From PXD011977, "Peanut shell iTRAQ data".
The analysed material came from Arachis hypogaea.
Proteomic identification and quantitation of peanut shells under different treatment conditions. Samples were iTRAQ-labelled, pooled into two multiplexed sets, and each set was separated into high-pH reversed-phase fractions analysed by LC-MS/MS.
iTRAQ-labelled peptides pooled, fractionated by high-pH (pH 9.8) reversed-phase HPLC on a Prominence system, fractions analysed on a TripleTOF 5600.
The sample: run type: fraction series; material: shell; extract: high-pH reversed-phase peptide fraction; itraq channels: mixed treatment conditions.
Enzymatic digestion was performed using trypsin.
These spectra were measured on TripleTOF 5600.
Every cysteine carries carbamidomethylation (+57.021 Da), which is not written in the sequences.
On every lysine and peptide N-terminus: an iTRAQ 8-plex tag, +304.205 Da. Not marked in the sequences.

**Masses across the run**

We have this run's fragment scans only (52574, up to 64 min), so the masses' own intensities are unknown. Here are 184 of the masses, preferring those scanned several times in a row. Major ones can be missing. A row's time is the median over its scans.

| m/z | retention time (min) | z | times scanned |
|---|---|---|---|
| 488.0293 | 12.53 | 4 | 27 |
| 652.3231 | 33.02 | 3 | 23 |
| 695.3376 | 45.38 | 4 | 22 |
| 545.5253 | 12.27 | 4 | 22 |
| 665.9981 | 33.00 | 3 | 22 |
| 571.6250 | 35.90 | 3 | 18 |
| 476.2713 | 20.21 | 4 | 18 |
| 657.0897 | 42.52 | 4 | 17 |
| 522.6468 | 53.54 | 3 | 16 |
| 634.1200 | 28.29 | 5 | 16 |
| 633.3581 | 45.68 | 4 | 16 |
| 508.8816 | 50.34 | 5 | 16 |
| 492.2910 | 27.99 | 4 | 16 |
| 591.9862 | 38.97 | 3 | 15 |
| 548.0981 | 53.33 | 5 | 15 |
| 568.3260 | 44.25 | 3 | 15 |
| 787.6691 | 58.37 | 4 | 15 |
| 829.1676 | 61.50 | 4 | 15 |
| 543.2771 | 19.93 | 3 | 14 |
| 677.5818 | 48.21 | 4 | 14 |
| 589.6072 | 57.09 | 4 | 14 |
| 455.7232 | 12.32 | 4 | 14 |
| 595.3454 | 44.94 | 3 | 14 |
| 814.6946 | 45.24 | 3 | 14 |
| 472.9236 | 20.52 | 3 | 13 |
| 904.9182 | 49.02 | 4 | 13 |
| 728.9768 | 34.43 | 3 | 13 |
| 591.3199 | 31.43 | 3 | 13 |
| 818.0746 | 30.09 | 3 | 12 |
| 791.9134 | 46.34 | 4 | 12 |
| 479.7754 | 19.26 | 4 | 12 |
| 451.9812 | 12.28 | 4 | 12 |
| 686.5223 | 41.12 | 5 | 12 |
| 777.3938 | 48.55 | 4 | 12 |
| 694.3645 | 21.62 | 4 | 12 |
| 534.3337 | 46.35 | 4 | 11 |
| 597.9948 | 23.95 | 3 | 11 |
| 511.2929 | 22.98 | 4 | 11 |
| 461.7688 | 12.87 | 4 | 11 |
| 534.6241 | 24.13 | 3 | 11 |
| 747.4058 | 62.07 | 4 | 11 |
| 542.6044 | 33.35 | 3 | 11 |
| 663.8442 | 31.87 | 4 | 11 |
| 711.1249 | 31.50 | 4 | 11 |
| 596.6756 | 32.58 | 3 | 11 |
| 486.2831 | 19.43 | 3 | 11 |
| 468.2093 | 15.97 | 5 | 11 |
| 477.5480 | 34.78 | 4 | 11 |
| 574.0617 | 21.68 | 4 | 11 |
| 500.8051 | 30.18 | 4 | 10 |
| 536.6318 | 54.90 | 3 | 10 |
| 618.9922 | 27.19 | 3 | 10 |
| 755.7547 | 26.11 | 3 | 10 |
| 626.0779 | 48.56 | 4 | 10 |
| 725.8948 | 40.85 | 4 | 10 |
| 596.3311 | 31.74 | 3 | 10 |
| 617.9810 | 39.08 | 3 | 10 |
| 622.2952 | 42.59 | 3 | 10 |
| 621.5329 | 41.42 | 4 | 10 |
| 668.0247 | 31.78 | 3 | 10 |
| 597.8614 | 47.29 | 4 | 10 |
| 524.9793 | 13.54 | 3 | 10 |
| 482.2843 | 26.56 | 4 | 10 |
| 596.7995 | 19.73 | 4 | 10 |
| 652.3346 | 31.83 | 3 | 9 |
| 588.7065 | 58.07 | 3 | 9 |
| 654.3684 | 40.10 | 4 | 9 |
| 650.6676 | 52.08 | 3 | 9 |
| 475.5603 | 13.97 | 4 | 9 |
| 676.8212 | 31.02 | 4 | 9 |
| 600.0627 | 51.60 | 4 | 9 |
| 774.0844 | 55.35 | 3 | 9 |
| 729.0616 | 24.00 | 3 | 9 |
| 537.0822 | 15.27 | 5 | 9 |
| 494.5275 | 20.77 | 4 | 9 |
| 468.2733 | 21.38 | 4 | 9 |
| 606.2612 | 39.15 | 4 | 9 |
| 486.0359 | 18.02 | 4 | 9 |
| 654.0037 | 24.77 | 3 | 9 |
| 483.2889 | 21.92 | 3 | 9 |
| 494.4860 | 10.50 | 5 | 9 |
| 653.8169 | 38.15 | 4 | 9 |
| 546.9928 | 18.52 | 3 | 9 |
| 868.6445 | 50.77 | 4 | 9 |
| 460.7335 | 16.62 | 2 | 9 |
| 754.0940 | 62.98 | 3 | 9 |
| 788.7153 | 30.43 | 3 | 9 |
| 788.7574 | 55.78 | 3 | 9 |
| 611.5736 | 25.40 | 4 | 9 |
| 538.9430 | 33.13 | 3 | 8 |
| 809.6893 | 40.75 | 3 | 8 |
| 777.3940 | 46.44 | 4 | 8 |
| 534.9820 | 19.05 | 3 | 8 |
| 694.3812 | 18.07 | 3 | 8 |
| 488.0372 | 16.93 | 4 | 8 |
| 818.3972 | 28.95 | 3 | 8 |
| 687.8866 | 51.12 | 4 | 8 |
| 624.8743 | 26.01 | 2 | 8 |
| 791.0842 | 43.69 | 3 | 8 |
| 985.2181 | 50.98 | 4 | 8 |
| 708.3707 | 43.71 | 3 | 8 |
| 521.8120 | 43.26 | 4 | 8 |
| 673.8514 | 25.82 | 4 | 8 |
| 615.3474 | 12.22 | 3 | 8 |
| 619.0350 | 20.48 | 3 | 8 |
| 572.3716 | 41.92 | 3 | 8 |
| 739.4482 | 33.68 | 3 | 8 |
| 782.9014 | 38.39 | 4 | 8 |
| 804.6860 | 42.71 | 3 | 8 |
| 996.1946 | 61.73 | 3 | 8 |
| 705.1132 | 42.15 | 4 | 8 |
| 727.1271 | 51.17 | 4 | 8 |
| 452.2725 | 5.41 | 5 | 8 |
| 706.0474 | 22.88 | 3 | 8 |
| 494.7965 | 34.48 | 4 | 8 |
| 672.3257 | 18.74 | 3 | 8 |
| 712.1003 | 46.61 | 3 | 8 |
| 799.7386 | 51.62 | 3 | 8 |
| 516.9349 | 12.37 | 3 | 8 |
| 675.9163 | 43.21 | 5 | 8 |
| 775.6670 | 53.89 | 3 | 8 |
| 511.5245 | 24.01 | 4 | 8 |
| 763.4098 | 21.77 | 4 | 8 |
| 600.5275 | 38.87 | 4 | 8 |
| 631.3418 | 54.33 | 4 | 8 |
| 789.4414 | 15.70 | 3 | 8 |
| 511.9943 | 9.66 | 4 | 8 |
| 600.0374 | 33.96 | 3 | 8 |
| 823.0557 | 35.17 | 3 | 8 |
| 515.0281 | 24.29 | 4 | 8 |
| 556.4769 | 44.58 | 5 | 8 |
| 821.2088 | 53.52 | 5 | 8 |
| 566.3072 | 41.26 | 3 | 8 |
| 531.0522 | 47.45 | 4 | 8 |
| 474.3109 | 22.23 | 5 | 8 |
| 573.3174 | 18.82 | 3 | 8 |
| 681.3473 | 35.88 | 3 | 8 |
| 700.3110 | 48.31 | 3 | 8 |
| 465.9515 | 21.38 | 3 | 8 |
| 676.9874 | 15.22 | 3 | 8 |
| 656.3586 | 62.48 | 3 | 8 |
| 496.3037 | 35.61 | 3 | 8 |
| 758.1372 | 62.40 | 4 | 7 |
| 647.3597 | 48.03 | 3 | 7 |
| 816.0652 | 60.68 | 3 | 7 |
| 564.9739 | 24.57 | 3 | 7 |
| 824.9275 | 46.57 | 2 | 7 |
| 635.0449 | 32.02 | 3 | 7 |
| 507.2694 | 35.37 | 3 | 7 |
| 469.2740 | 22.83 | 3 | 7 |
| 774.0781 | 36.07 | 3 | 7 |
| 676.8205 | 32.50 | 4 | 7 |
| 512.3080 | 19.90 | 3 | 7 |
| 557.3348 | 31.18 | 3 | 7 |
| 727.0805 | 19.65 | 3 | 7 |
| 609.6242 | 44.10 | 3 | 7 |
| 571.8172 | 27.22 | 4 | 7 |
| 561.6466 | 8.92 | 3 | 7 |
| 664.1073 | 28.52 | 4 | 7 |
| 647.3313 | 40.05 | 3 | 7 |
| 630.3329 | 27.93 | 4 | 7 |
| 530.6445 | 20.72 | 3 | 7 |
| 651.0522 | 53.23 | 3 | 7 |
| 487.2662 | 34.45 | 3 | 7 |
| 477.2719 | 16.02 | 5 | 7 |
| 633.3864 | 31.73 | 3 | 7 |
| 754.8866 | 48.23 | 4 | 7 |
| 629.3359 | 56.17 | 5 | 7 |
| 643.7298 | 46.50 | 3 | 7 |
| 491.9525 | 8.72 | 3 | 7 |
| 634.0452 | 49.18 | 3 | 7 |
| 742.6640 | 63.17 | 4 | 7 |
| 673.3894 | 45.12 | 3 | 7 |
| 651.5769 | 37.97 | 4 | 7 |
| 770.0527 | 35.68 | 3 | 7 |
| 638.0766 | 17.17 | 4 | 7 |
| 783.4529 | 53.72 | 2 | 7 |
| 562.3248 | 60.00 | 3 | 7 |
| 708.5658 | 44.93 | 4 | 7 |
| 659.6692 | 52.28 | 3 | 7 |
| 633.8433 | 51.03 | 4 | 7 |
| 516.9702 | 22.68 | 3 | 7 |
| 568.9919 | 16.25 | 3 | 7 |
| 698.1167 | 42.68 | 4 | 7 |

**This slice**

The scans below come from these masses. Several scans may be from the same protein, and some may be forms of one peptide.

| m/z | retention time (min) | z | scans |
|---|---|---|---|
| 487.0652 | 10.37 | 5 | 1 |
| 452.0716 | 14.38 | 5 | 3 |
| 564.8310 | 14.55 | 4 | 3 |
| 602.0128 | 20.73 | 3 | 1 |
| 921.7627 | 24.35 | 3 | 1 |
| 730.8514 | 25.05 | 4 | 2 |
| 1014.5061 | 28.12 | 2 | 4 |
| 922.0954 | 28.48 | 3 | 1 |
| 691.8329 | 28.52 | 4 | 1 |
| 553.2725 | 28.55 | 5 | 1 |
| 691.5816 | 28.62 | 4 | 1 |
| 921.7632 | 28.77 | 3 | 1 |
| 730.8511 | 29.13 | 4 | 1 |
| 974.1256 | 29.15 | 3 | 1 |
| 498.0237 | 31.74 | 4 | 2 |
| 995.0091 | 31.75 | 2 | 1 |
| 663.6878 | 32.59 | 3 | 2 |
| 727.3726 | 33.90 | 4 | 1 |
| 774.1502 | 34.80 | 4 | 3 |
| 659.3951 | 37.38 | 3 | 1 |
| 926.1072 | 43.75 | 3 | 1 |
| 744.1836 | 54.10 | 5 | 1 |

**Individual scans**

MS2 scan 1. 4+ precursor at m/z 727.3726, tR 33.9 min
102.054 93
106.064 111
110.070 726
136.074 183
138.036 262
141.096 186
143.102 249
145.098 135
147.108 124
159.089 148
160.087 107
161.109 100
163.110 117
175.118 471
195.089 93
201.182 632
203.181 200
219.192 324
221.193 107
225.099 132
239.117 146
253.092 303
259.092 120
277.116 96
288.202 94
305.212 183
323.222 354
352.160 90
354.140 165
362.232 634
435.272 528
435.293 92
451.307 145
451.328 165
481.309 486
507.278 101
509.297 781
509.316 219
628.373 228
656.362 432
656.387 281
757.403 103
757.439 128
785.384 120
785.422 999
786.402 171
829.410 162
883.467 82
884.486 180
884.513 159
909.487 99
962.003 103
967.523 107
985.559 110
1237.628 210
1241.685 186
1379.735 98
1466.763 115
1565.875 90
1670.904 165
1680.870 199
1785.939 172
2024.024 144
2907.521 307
Peak annotations: -
Proposed peptide: no peptide assigned

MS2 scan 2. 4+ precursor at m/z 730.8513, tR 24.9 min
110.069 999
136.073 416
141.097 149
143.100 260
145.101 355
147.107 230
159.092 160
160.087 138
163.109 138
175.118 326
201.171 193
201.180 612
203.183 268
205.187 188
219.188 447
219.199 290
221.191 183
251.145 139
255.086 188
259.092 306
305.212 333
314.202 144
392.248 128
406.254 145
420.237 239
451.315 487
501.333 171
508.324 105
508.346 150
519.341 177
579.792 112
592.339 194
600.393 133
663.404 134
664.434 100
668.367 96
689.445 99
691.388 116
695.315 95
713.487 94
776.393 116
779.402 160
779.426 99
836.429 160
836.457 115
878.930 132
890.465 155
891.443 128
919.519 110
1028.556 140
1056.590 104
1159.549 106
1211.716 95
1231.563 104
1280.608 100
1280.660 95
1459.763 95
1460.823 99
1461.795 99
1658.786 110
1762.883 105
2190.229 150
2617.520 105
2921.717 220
Peak annotations:
175.118  y1+
579.792  y9++
878.930  y15++
420.237  b1+
890.465  b5+
1762.883  b13+
392.248  a1+
110.069  imm(H)
136.073  imm(Y)
305.212  intact tag
Proposed peptide: DLQNN[Deamidated]HHVAEIADYAVSEYN[Deamidated]RR
Estimated probability: 15%
Also possible: DLQN[Deamidated]NHHVAEIADYAVSEYN[Deamidated]RR (15%); none of these (70%)

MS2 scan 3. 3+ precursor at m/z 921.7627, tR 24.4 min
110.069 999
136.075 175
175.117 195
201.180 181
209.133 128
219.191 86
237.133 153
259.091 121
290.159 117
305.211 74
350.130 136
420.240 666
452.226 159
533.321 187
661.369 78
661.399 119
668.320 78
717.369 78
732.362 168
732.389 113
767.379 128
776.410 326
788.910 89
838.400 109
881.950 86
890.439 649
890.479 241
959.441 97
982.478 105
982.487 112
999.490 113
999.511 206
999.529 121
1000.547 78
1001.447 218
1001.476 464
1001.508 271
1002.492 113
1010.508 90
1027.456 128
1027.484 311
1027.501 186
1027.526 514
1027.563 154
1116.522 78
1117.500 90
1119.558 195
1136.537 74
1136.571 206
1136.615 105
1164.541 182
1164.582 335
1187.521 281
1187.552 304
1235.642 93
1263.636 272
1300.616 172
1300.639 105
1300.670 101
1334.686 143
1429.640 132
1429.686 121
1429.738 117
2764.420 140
Peak annotations:
175.117  y1+
452.226  y3+
767.379  y6+
838.400  y7+
1001.476  y8+
1187.521  y10+
1300.616  y11+
1429.640  y12+
420.240  b1+
533.321  b2+
776.410  b4+
890.439  b5+
1027.501  b6+
1164.582  b7+
1263.636  b8+
1334.686  b9+
732.362  b10++
788.910  b11++
881.950  b13++
999.511  a6+
1136.571  a7+
1235.642  a8+
237.133  internal HV
110.069  imm(H)
136.075  imm(Y)
305.211  intact tag
Proposed peptide: DLQN[Deamidated]NHHVAEIADYAVSEYNR
Estimated probability: 75%
Also possible: DLQ[Deamidated]NNHHVAEIADYAVSEYNR (15%)

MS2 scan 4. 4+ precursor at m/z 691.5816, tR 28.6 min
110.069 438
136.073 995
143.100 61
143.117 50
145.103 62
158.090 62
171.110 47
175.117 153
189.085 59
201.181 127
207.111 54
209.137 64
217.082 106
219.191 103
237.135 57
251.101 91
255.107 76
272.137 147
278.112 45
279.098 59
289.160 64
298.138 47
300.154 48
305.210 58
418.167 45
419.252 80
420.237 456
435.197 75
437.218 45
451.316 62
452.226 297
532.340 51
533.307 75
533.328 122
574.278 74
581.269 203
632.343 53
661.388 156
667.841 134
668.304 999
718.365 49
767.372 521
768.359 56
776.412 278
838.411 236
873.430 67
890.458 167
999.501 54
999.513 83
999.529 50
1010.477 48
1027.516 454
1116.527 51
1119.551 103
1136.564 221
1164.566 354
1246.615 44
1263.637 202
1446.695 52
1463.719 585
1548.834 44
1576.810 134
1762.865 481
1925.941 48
Peak annotations:
175.117  y1+
289.160  y2+
452.226  y3+
581.269  y4+
668.304  y5+
767.372  y6+
838.411  y7+
420.237  b1+
533.328  b2+
661.388  b3+
776.412  b4+
890.458  b5+
1027.516  b6+
1164.566  b7+
1263.637  b8+
667.841  b9++
1463.719  b10+
1576.810  b11+
1762.865  b13+
1925.941  b14+
158.090  y1-NH3+
272.137  y2-NH3+
435.197  y3-NH3+
873.430  b5-NH3+
1010.477  b6-NH3+
574.278  b7-NH3++
1246.615  b8-NH3+
1446.695  b10-NH3+
999.513  a6+
217.082  internal SE
237.135  internal HV
251.101  internal DY-CO
278.112  internal YN
279.098  internal DY
300.154  internal VAE
437.218  internal HVAE
110.069  imm(H)
136.073  imm(Y)
Proposed peptide: DLQN[Deamidated]NHHVAEIADYAVSEYNR
Estimated probability: 95%
Also possible: n/a

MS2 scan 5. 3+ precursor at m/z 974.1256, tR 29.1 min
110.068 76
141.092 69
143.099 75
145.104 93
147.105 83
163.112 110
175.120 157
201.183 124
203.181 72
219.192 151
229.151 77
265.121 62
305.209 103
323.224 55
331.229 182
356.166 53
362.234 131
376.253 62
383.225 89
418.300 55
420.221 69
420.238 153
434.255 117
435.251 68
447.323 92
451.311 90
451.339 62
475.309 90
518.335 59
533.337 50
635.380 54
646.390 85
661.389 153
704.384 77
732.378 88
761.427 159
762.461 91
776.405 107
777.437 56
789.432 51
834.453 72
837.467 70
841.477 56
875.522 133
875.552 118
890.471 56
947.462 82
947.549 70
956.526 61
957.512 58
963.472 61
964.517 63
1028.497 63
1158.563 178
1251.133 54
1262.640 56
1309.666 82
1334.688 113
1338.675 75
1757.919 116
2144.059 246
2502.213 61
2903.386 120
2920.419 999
Relative to scan 4, the neutral mass is about 157.06 Da heavier. Recurring here: that scan's b1+, b3+, b4+ and y1+.
Peak annotations:
175.120  y1+
1158.563  y9+
947.462  y16++
420.238  b1+
661.389  b3+
776.405  b4+
1334.688  b9+
963.472  b14++
2920.419  p+
Proposed peptide: DLQN[Deamidated]NHHVAEIADYAVSEYN[Deamidated]RR
Estimated probability: 75%
Also possible: DLQNN[Deamidated]HHVAEIADYAVSEYN[Deamidated]RR (10%); none of these (15%)

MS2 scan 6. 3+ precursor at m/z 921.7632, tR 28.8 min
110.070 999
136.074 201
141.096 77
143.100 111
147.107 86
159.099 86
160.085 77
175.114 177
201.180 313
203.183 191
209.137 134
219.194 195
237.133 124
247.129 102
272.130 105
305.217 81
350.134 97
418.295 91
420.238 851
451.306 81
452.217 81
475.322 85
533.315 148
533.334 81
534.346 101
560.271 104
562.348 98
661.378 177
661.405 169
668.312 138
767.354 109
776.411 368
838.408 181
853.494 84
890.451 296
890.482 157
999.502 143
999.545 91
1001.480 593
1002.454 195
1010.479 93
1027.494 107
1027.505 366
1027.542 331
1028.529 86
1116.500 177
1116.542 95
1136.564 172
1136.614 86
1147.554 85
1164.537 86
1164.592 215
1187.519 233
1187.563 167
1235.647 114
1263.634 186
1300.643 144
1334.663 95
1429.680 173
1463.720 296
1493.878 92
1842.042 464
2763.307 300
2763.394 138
Same neutral mass as scan 4, at another charge and at about the same time. Shared peaks include that scan's b4+, b5+, b6+, b8+, b10+, y3+, y5+ and y7+.
Peak annotations:
452.217  y3+
668.312  y5+
767.354  y6+
838.408  y7+
1001.480  y8+
1116.500  y9+
1187.519  y10+
1429.680  y12+
420.238  b1+
533.315  b2+
661.378  b3+
776.411  b4+
890.451  b5+
1027.505  b6+
1164.592  b7+
1263.634  b8+
1334.663  b9+
1463.720  b10+
272.130  y2-NH3+
1010.479  b6-NH3+
1147.554  b7-NH3+
1235.647  a8+
2763.307  p+
209.137  internal HV-CO
237.133  internal HV
350.134  internal ADY
110.070  imm(H)
136.074  imm(Y)
Proposed peptide: DLQN[Deamidated]NHHVAEIADYAVSEYNR
Estimated probability: 98%
Also possible: n/a

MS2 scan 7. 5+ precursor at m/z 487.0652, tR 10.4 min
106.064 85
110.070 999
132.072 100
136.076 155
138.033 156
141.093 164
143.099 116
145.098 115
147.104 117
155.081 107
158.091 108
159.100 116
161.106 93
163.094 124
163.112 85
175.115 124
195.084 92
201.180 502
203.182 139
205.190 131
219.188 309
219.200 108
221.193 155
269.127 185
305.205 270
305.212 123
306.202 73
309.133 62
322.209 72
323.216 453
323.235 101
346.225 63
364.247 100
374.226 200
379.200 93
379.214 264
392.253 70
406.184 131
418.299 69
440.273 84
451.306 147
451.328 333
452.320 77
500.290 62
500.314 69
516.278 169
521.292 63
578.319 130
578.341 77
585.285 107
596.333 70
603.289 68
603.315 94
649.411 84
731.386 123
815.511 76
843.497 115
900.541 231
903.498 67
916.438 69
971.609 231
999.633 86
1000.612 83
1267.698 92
Peak annotations:
406.184  y6++
418.299  b1+
900.541  b6+
999.633  b7+
158.091  y1-NH3+
110.070  imm(H)
305.212  intact tag
Proposed peptide: LSPLNAVEHIQICESLFR isolated at M+1
Estimated probability: 30%
Also possible: none of these (70%)

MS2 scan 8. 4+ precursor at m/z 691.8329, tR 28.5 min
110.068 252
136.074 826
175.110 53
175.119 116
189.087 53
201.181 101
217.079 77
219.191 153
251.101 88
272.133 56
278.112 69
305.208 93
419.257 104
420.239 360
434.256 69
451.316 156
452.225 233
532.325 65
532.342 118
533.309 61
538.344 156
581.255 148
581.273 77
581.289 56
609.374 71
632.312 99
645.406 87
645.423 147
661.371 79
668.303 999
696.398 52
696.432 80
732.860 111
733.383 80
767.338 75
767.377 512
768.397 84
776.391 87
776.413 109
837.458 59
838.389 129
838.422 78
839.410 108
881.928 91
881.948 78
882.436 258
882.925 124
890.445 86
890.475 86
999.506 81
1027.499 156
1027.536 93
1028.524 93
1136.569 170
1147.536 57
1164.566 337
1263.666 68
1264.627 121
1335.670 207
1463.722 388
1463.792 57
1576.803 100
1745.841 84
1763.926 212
Peak annotations:
175.119  y1+
452.225  y3+
581.273  y4+
668.303  y5+
767.377  y6+
838.389  y7+
420.239  b1+
661.371  b3+
776.413  b4+
890.445  b5+
1027.499  b6+
1164.566  b7+
632.312  b8++
1463.722  b10+
1576.803  b11+
881.928  b13++
272.133  y2-NH3+
1147.536  b7-NH3+
1745.841  b13-NH3+
1136.569  a7+
278.112  internal YN
110.068  imm(H)
136.074  imm(Y)
882.436  b13++ isotope
Proposed peptide: DLQN[Deamidated]NHHVAEIADYAVSEYNR isolated at M+1
Estimated probability: 90%
Also possible: n/a

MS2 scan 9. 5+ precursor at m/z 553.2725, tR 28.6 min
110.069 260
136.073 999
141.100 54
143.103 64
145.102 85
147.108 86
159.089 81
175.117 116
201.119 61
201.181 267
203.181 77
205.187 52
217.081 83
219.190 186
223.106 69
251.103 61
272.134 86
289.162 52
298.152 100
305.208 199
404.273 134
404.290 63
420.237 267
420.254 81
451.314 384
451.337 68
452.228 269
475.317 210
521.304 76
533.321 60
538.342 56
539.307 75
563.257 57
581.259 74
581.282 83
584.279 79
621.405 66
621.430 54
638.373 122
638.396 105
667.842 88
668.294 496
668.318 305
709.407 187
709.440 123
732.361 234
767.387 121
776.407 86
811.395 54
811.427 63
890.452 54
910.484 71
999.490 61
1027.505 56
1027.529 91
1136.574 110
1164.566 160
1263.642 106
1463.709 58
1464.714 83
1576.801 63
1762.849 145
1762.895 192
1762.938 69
Relative to scan 6, this peptide measures about 0.94 Da lighter. The peaks in common include that scan's b1+, b2+ and y3+.
Peak annotations:
175.117  y1+
289.162  y2+
452.228  y3+
581.259  y4+
668.294  y5+
420.237  b1+
533.321  b2+
272.134  y2-NH3+
563.257  y4-H2O+
110.069  imm(H)
136.073  imm(Y)
305.208  intact tag
Proposed peptide: DLQNNHHVAEIADYAVSEYNR
Estimated probability: 90%
Also possible: n/a

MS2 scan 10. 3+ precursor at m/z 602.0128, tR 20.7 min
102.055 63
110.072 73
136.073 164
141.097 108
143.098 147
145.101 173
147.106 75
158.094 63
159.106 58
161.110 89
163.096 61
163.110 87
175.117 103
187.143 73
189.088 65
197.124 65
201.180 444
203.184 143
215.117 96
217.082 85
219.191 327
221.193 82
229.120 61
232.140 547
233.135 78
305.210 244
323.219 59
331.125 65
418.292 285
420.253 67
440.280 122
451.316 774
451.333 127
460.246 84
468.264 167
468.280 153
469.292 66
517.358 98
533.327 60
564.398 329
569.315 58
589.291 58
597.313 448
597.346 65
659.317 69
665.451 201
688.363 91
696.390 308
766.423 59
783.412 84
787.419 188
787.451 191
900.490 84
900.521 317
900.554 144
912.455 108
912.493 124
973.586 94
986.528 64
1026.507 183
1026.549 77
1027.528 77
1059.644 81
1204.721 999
Peak annotations:
451.316  y1+
564.398  y2+
665.451  y3+
468.280  b1+
597.313  b2+
696.390  b3+
783.412  b4+
912.455  b5+
1026.507  b6+
440.280  a1+
569.315  a2+
331.125  internal SEN
102.055  imm(E)
136.073  imm(Y)
305.210  intact tag
Proposed peptide: YEVSENLTLK
Estimated probability: 99%
Also possible: n/a

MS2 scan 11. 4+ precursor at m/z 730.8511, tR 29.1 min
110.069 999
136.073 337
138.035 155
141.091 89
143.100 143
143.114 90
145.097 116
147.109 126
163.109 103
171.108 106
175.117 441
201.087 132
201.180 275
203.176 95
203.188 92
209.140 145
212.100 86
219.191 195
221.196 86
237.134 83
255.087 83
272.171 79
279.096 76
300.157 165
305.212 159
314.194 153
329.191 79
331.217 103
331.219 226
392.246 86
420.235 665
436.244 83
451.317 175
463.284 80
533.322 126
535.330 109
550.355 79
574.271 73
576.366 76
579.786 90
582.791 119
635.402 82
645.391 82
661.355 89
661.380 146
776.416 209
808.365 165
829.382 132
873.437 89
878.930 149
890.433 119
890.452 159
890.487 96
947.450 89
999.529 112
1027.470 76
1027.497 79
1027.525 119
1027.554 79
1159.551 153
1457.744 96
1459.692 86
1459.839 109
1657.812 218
Relative to scan 4, this peptide measures about 157.08 Da heavier. Recurring here: that scan's b1+, b2+, b3+, b4+, b5+, b6+ and y1+.
Peak annotations:
175.117  y1+
331.219  y2+
579.786  y9++
1657.812  y14+
829.382  y14++
878.930  y15++
947.450  y16++
420.235  b1+
533.322  b2+
661.380  b3+
776.416  b4+
890.452  b5+
1027.525  b6+
582.791  b7++
314.194  y2-NH3+
808.365  y6-NH3+
873.437  b5-NH3+
574.271  b7-NH3++
392.246  a1+
201.087  internal AE
209.140  internal HV-CO
237.134  internal HV
279.096  internal DY
300.157  internal VAE
110.069  imm(H)
136.073  imm(Y)
305.212  intact tag
Proposed peptide: DLQN[Deamidated]NHHVAEIADYAVSEYN[Deamidated]RR
Estimated probability: 85%
Also possible: DLQNN[Deamidated]HHVAEIADYAVSEYN[Deamidated]RR (15%)

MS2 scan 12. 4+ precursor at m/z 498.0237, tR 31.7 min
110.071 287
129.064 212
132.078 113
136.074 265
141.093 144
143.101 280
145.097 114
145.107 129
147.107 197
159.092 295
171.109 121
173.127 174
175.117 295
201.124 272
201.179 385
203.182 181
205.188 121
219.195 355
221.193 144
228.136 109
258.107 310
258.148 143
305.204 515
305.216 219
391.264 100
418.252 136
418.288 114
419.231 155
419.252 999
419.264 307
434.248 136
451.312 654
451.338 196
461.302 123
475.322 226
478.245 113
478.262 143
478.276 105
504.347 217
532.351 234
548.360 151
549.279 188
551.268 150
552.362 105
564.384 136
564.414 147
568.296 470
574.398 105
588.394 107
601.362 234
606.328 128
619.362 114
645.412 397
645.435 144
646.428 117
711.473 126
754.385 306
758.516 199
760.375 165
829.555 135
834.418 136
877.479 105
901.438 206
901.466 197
Peak annotations:
175.117  y1+
568.296  y5+
754.385  y6+
901.438  y7+
419.252  b1+
619.362  b3+
551.268  y5-NH3+
601.362  b3-H2O+
391.264  a1+
504.347  a2+
258.107  internal GAE
110.071  imm(H)
159.092  imm(W)
Proposed peptide: NLSLGAEVFWAGQHR
Estimated probability: 90%
Also possible: n/a

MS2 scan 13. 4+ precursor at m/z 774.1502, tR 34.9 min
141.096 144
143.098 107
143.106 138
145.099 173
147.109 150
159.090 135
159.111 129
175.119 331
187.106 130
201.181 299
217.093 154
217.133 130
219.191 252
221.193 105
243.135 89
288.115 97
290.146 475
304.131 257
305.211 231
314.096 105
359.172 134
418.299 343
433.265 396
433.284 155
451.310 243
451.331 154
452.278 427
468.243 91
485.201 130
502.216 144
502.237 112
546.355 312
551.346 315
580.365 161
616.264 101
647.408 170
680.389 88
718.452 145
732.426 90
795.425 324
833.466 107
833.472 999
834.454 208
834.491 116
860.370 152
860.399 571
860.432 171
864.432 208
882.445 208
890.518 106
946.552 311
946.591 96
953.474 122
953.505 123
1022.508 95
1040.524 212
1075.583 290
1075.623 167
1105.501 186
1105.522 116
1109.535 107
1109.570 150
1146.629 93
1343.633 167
Peak annotations:
451.310  y1+
580.365  y2+
418.299  b1+
732.426  b3+
833.472  b4+
890.518  b5+
159.090  imm(W)
305.211  intact tag
Proposed peptide: IWQTGPLTQEDSEALPAN[Deamidated]GSIEK
Estimated probability: 20%
Also possible: IWQTGPLTQEDSEALPANGSIEK isolated at M+1 (10%); none of these (70%)

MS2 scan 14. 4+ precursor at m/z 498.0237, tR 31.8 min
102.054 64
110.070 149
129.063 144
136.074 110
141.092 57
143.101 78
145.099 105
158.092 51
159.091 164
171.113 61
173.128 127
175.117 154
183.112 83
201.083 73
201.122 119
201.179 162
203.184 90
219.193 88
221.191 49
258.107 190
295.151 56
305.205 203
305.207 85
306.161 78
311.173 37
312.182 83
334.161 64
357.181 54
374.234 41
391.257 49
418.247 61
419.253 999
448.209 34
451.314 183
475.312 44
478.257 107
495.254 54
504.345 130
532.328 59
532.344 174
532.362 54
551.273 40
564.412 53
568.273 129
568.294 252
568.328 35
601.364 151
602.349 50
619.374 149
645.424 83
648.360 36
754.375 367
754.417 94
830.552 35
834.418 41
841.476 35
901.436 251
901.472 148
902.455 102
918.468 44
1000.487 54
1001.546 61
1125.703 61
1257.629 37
Same precursor as scan 12 and at about the same time. The peaks in common include scan 12's b1+, b3+, y1+, y5+, y6+ and y7+.
Peak annotations:
175.117  y1+
312.182  y2+
568.294  y5+
754.375  y6+
901.436  y7+
1257.629  y11+
419.253  b1+
532.344  b2+
619.374  b3+
158.092  y1-NH3+
295.151  y2-NH3+
551.273  y5-NH3+
601.364  b3-H2O+
602.349  b3-NH3+
391.257  a1+
504.345  a2+
171.113  internal LG
173.128  internal LS-CO
183.112  internal LS-H2O
201.122  internal LS
258.107  internal GAE
102.054  imm(E)
110.070  imm(H)
159.091  imm(W)
Proposed peptide: NLSLGAEVFWAGQHR
Estimated probability: 99%
Also possible: n/a

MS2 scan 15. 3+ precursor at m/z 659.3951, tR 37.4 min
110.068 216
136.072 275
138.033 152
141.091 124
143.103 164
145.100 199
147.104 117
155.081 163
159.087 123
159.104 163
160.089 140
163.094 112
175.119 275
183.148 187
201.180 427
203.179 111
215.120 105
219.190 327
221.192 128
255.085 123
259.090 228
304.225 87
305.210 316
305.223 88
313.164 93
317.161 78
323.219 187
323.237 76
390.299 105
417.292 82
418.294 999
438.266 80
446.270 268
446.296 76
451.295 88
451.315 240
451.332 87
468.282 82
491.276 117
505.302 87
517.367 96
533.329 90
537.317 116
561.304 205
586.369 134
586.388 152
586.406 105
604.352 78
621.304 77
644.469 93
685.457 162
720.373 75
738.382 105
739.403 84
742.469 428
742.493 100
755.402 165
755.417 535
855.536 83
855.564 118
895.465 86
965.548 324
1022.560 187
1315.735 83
Peak annotations:
175.119  y1+
446.270  y4+
561.304  y5+
755.402  y7+
965.548  y9+
1022.560  y10+
418.294  b1+
586.388  b3+
685.457  b4+
742.469  b5+
855.564  b6+
738.382  y7-NH3+
390.299  a1+
305.210  intact tag
Proposed peptide: LPAVGLVGPIPPDTIGR
Estimated probability: 99%
Also possible: n/a

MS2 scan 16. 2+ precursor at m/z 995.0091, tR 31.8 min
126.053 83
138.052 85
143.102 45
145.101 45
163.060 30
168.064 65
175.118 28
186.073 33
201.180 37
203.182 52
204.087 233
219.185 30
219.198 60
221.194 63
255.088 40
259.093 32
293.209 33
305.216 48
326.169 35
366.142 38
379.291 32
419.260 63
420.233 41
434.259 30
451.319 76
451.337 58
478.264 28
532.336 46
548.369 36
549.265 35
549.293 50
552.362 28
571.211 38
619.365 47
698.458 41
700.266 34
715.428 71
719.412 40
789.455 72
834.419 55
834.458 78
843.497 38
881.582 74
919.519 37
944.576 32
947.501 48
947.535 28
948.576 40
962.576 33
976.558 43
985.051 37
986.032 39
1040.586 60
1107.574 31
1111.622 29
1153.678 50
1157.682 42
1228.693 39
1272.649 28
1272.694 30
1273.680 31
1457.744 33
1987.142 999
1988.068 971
The same neutral mass as scan 12, in a different charge state and at about the same time. Shared peaks include that scan's b1+, b3+ and y1+.
Peak annotations:
175.118  y1+
1457.744  y13+
419.260  b1+
532.336  b2+
619.365  b3+
715.428  b4-NH3+
843.497  b6-NH3+
986.032  p-H2O++
Proposed peptide: NLSLGAEVFWAGQHR
Estimated probability: 90%
Also possible: n/a

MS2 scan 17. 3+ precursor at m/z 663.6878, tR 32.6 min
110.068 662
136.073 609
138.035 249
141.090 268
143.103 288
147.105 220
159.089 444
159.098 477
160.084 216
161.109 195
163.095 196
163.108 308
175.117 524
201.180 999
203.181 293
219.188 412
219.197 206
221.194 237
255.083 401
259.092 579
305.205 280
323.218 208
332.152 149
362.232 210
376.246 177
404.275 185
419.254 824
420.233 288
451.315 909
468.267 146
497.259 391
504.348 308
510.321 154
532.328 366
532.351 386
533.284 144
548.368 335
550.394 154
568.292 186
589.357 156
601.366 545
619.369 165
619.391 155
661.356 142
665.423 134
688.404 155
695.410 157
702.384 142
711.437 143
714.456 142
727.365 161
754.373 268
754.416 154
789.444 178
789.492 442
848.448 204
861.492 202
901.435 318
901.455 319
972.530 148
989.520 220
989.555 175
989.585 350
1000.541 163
Same neutral mass as scan 12, at another charge. Shared peaks include scan 12's b1+, b3+, y1+, y5+, y6+ and y7+.
Peak annotations:
175.117  y1+
497.259  y4+
568.292  y5+
754.373  y6+
901.435  y7+
419.254  b1+
619.369  b3+
989.555  b7+
601.366  b3-H2O+
972.530  b7-NH3+
504.348  a2+
110.068  imm(H)
159.089  imm(W)
Proposed peptide: NLSLGAEVFWAGQHR
Estimated probability: 99%
Also possible: n/a

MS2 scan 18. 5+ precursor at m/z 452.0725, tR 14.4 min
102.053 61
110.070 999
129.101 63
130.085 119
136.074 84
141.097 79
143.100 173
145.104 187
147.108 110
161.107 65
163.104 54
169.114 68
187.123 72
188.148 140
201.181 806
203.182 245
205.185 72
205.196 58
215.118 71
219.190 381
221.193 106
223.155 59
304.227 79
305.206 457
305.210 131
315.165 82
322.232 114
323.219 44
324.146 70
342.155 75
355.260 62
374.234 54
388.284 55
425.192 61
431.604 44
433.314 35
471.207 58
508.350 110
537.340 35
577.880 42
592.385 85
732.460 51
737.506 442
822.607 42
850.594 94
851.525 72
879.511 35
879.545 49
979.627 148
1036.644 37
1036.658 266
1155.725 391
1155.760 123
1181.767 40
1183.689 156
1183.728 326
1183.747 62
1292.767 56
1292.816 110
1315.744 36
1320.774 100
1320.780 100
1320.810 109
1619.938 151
Peak annotations:
737.506  b1+
850.594  b2+
979.627  b3+
1036.658  b4+
1183.728  b5+
1320.780  b6+
1619.938  b9+
822.607  a2+
1155.725  a5+
342.155  internal GFH
102.053  imm(E)
110.070  imm(H)
305.210  intact tag
Proposed peptide: KIEGFHIADEGK
Estimated probability: 95%
Also possible: n/a

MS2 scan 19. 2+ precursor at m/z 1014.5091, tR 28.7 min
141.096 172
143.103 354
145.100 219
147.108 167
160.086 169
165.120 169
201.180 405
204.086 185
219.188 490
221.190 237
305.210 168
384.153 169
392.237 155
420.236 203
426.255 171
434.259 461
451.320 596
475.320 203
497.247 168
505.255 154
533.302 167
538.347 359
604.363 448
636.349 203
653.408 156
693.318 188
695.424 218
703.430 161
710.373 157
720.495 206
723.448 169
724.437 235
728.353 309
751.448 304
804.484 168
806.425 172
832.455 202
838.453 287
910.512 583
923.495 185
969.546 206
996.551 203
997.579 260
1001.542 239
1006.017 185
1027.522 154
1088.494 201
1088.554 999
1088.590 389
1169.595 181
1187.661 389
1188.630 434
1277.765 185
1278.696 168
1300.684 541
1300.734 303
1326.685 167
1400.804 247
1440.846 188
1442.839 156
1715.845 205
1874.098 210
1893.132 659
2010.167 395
Peak annotations:
451.320  y1+
751.448  y3+
434.259  b1+
604.363  b3+
703.430  b4+
832.455  b5+
804.484  a5+
1006.017  p-NH3++
Proposed peptide: EVAVEGSWDNWK
Estimated probability: 90%
Also possible: n/a

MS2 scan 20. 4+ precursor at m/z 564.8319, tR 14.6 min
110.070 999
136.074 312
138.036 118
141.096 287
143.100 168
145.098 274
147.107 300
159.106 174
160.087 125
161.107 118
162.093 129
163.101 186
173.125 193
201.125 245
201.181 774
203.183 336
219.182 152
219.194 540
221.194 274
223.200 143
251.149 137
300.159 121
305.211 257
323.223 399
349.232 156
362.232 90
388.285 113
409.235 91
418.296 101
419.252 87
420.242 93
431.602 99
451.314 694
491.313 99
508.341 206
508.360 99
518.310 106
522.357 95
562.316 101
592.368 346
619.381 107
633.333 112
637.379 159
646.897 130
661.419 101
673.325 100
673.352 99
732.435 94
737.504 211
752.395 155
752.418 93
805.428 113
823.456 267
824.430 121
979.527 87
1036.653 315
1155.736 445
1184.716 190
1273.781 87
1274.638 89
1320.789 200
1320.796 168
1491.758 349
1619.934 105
Same neutral mass as scan 18, at another charge and at about the same time. The peaks in common include that scan's b1+, b4+, b6+ and b9+.
Peak annotations:
451.314  y1+
508.341  y2+
637.379  y3+
752.418  y4+
823.456  y5+
737.504  b1+
1036.653  b4+
592.368  b5++
1320.789  b6+
1619.934  b9+
491.313  y2-NH3+
619.381  y3-H2O+
805.428  y5-H2O+
110.070  imm(H)
305.211  intact tag
Proposed peptide: KIEGFHIADEGK
Estimated probability: 99%
Also possible: n/a

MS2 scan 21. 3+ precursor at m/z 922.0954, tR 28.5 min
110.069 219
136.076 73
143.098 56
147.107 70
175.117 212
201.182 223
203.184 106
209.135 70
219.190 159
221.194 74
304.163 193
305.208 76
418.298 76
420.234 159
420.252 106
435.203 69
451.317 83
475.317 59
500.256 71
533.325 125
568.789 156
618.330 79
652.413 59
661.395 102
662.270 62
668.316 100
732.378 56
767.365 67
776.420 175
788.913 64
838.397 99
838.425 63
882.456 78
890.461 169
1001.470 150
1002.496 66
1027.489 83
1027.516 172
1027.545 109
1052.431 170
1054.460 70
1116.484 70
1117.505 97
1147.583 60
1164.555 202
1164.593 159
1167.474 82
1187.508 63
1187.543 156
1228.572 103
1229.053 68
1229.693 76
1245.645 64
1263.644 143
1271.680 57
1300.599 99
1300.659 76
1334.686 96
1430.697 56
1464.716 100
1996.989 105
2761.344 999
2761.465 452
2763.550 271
Peak annotations:
175.117  y1+
767.365  y6+
838.397  y7+
1001.470  y8+
1116.484  y9+
1187.543  y10+
1300.599  y11+
420.234  b1+
533.325  b2+
661.395  b3+
776.420  b4+
890.461  b5+
1027.516  b6+
1164.555  b7+
1263.644  b8+
1334.686  b9+
788.913  b11++
1996.989  b15+
435.203  y3-NH3+
1245.645  b8-H2O+
110.069  imm(H)
136.076  imm(Y)
Proposed peptide: DLQN[Deamidated]NHHVAEIADYAVSEYNR isolated at M+1
Estimated probability: 90%
Also possible: n/a

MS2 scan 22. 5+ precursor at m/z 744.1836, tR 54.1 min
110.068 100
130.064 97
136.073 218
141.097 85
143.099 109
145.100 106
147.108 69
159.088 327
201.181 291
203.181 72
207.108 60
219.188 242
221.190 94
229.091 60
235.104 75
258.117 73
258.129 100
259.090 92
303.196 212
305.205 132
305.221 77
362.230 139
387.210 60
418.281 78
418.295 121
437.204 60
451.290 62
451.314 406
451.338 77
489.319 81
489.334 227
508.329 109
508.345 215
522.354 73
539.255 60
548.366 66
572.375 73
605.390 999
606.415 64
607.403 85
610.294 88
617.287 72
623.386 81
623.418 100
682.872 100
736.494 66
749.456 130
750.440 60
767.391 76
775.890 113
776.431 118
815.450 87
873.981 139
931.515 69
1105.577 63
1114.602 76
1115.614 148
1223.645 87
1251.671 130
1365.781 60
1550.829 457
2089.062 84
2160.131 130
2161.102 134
Peak annotations:
451.314  y1+
508.345  y2+
605.390  y3+
303.196  y3++
362.230  b1+
572.375  b3+
815.450  b5+
1114.602  b8+
1251.671  b9+
682.872  b10++
1550.829  b12+
873.981  b14++
2089.062  b17+
2160.131  b18+
767.391  b12-NH3++
229.091  internal NN
539.255  internal PVNNN
610.294  internal PVNNNA
136.073  imm(Y)
Proposed peptide: GPLENLADHLADPVNNNAWAYATNFVPGK
Estimated probability: 90%
Also possible: n/a

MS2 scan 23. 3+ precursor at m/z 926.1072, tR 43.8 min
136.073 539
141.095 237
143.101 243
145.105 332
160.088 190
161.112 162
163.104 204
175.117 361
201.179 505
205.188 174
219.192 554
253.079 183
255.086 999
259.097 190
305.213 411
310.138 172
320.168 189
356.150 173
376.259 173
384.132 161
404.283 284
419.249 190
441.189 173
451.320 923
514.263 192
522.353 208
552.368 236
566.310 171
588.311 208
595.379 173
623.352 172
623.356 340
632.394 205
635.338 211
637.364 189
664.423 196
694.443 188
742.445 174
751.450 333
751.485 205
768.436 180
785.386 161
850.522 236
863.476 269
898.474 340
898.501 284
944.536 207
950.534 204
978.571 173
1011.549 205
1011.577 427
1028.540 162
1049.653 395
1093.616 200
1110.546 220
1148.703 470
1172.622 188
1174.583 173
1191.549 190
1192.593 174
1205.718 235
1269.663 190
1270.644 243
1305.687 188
Peak annotations:
451.320  y1+
751.450  y4+
1028.540  y6+
1172.622  y8+
1269.663  y9+
635.338  y9++
419.249  b1+
623.352  b3+
898.474  b5+
1011.549  b6+
1305.687  b8+
136.073  imm(Y)
305.213  intact tag
Proposed peptide: NFGFQLYMSDPSGNYGGWK
Estimated probability: 99%
Also possible: n/a

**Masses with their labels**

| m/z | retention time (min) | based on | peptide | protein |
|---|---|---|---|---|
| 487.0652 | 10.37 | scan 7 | LSPLNAVEHIQICESLFR isolated at M+1 (only a guess) | THO complex subunit 2 (A0A445DNF9), if the peptide is right |
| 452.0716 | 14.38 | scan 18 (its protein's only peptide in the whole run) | KIEGFHIADEGK | Serine-threonine kinase receptor-associated protein (A0A444WXJ6) (rests on one peptide) |
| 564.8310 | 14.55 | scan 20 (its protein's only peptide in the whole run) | KIEGFHIADEGK | Serine-threonine kinase receptor-associated protein (A0A444WXJ6) (rests on one peptide) |
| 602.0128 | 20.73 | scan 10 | YEVSENLTLK | a variant or close relative of THO complex subunit 2 (A0A445DNF9) |
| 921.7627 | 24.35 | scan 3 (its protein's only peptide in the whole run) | DLQN[Deamidated]NHHVAEIADYAVSEYNR (site uncertain) | Cystatin domain-containing protein (A0A444ZCY5) (rests on one peptide) |
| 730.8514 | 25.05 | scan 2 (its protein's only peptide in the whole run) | DLQNN[Deamidated]HHVAEIADYAVSEYN[Deamidated]RR (only a guess) | Cystatin domain-containing protein (A0A444ZCY5), if the peptide is right (rests on one peptide) |
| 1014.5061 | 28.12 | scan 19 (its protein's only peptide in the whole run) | EVAVEGSWDNWK | Association with the SNF1 complex (ASC) domain-containing protein (A0A445DJ84) (rests on one peptide) |
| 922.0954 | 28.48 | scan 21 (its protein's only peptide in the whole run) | DLQN[Deamidated]NHHVAEIADYAVSEYNR isolated at M+1 | Cystatin domain-containing protein (A0A444ZCY5) (rests on one peptide) |
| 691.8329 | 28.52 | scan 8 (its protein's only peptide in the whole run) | DLQN[Deamidated]NHHVAEIADYAVSEYNR isolated at M+1 | Cystatin domain-containing protein (A0A444ZCY5) (rests on one peptide) |
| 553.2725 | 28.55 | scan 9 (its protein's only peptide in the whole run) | DLQNNHHVAEIADYAVSEYNR | Cystatin domain-containing protein (A0A444ZCY5) (rests on one peptide) |
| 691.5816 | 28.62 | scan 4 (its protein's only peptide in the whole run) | DLQN[Deamidated]NHHVAEIADYAVSEYNR | Cystatin domain-containing protein (A0A444ZCY5) (rests on one peptide) |
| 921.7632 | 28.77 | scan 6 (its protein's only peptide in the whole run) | DLQN[Deamidated]NHHVAEIADYAVSEYNR | Cystatin domain-containing protein (A0A444ZCY5) (rests on one peptide) |
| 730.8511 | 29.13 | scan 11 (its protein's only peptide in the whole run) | DLQN[Deamidated]NHHVAEIADYAVSEYN[Deamidated]RR (site uncertain) | Cystatin domain-containing protein (A0A444ZCY5) (rests on one peptide) |
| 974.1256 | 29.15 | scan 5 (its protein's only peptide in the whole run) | DLQN[Deamidated]NHHVAEIADYAVSEYN[Deamidated]RR (site uncertain) | Cystatin domain-containing protein (A0A444ZCY5) (rests on one peptide) |
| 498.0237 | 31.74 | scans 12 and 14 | NLSLGAEVFWAGQHR | THO complex subunit 2 (A0A445DNF9) |
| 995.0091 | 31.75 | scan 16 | NLSLGAEVFWAGQHR | THO complex subunit 2 (A0A445DNF9) |
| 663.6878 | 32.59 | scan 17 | NLSLGAEVFWAGQHR | THO complex subunit 2 (A0A445DNF9) |
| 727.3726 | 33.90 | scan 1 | unlabelled | - |
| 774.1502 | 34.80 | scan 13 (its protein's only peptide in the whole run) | IWQTGPLTQEDSEALPAN[Deamidated]GSIEK (only a guess) | Serine-threonine kinase receptor-associated protein (A0A444WXJ6), if the peptide is right (rests on one peptide) |
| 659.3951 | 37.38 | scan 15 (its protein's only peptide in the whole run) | LPAVGLVGPIPPDTIGR | Protein kinase domain-containing protein (A0A445EKE5) (rests on one peptide) |
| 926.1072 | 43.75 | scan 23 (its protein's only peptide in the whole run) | NFGFQLYMSDPSGNYGGWK | non-specific serine/threonine protein kinase (A0A444ZKY1) (rests on one peptide) |
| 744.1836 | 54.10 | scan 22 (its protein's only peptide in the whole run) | GPLENLADHLADPVNNNAWAYATNFVPGK | Chlorophyll a-b binding protein, chloroplastic (A0A445CYP2) (rests on one peptide) |

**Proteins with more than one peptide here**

- Scans 3, 4, 5, 6, 8, 9, 11 and 21: 2 peptides of Cystatin domain-containing protein (Ahy_B04g069555, A0A444ZCY5). These scans cover residues 35-56 of its 465 residues. Scan 2 may belong here too.
- Scans 10, 12, 14, 16 and 17: 2 peptides of THO complex subunit 2 (Ahy_A03g010777, A0A445DNF9) or of its close relatives. Scan 7 may belong here too.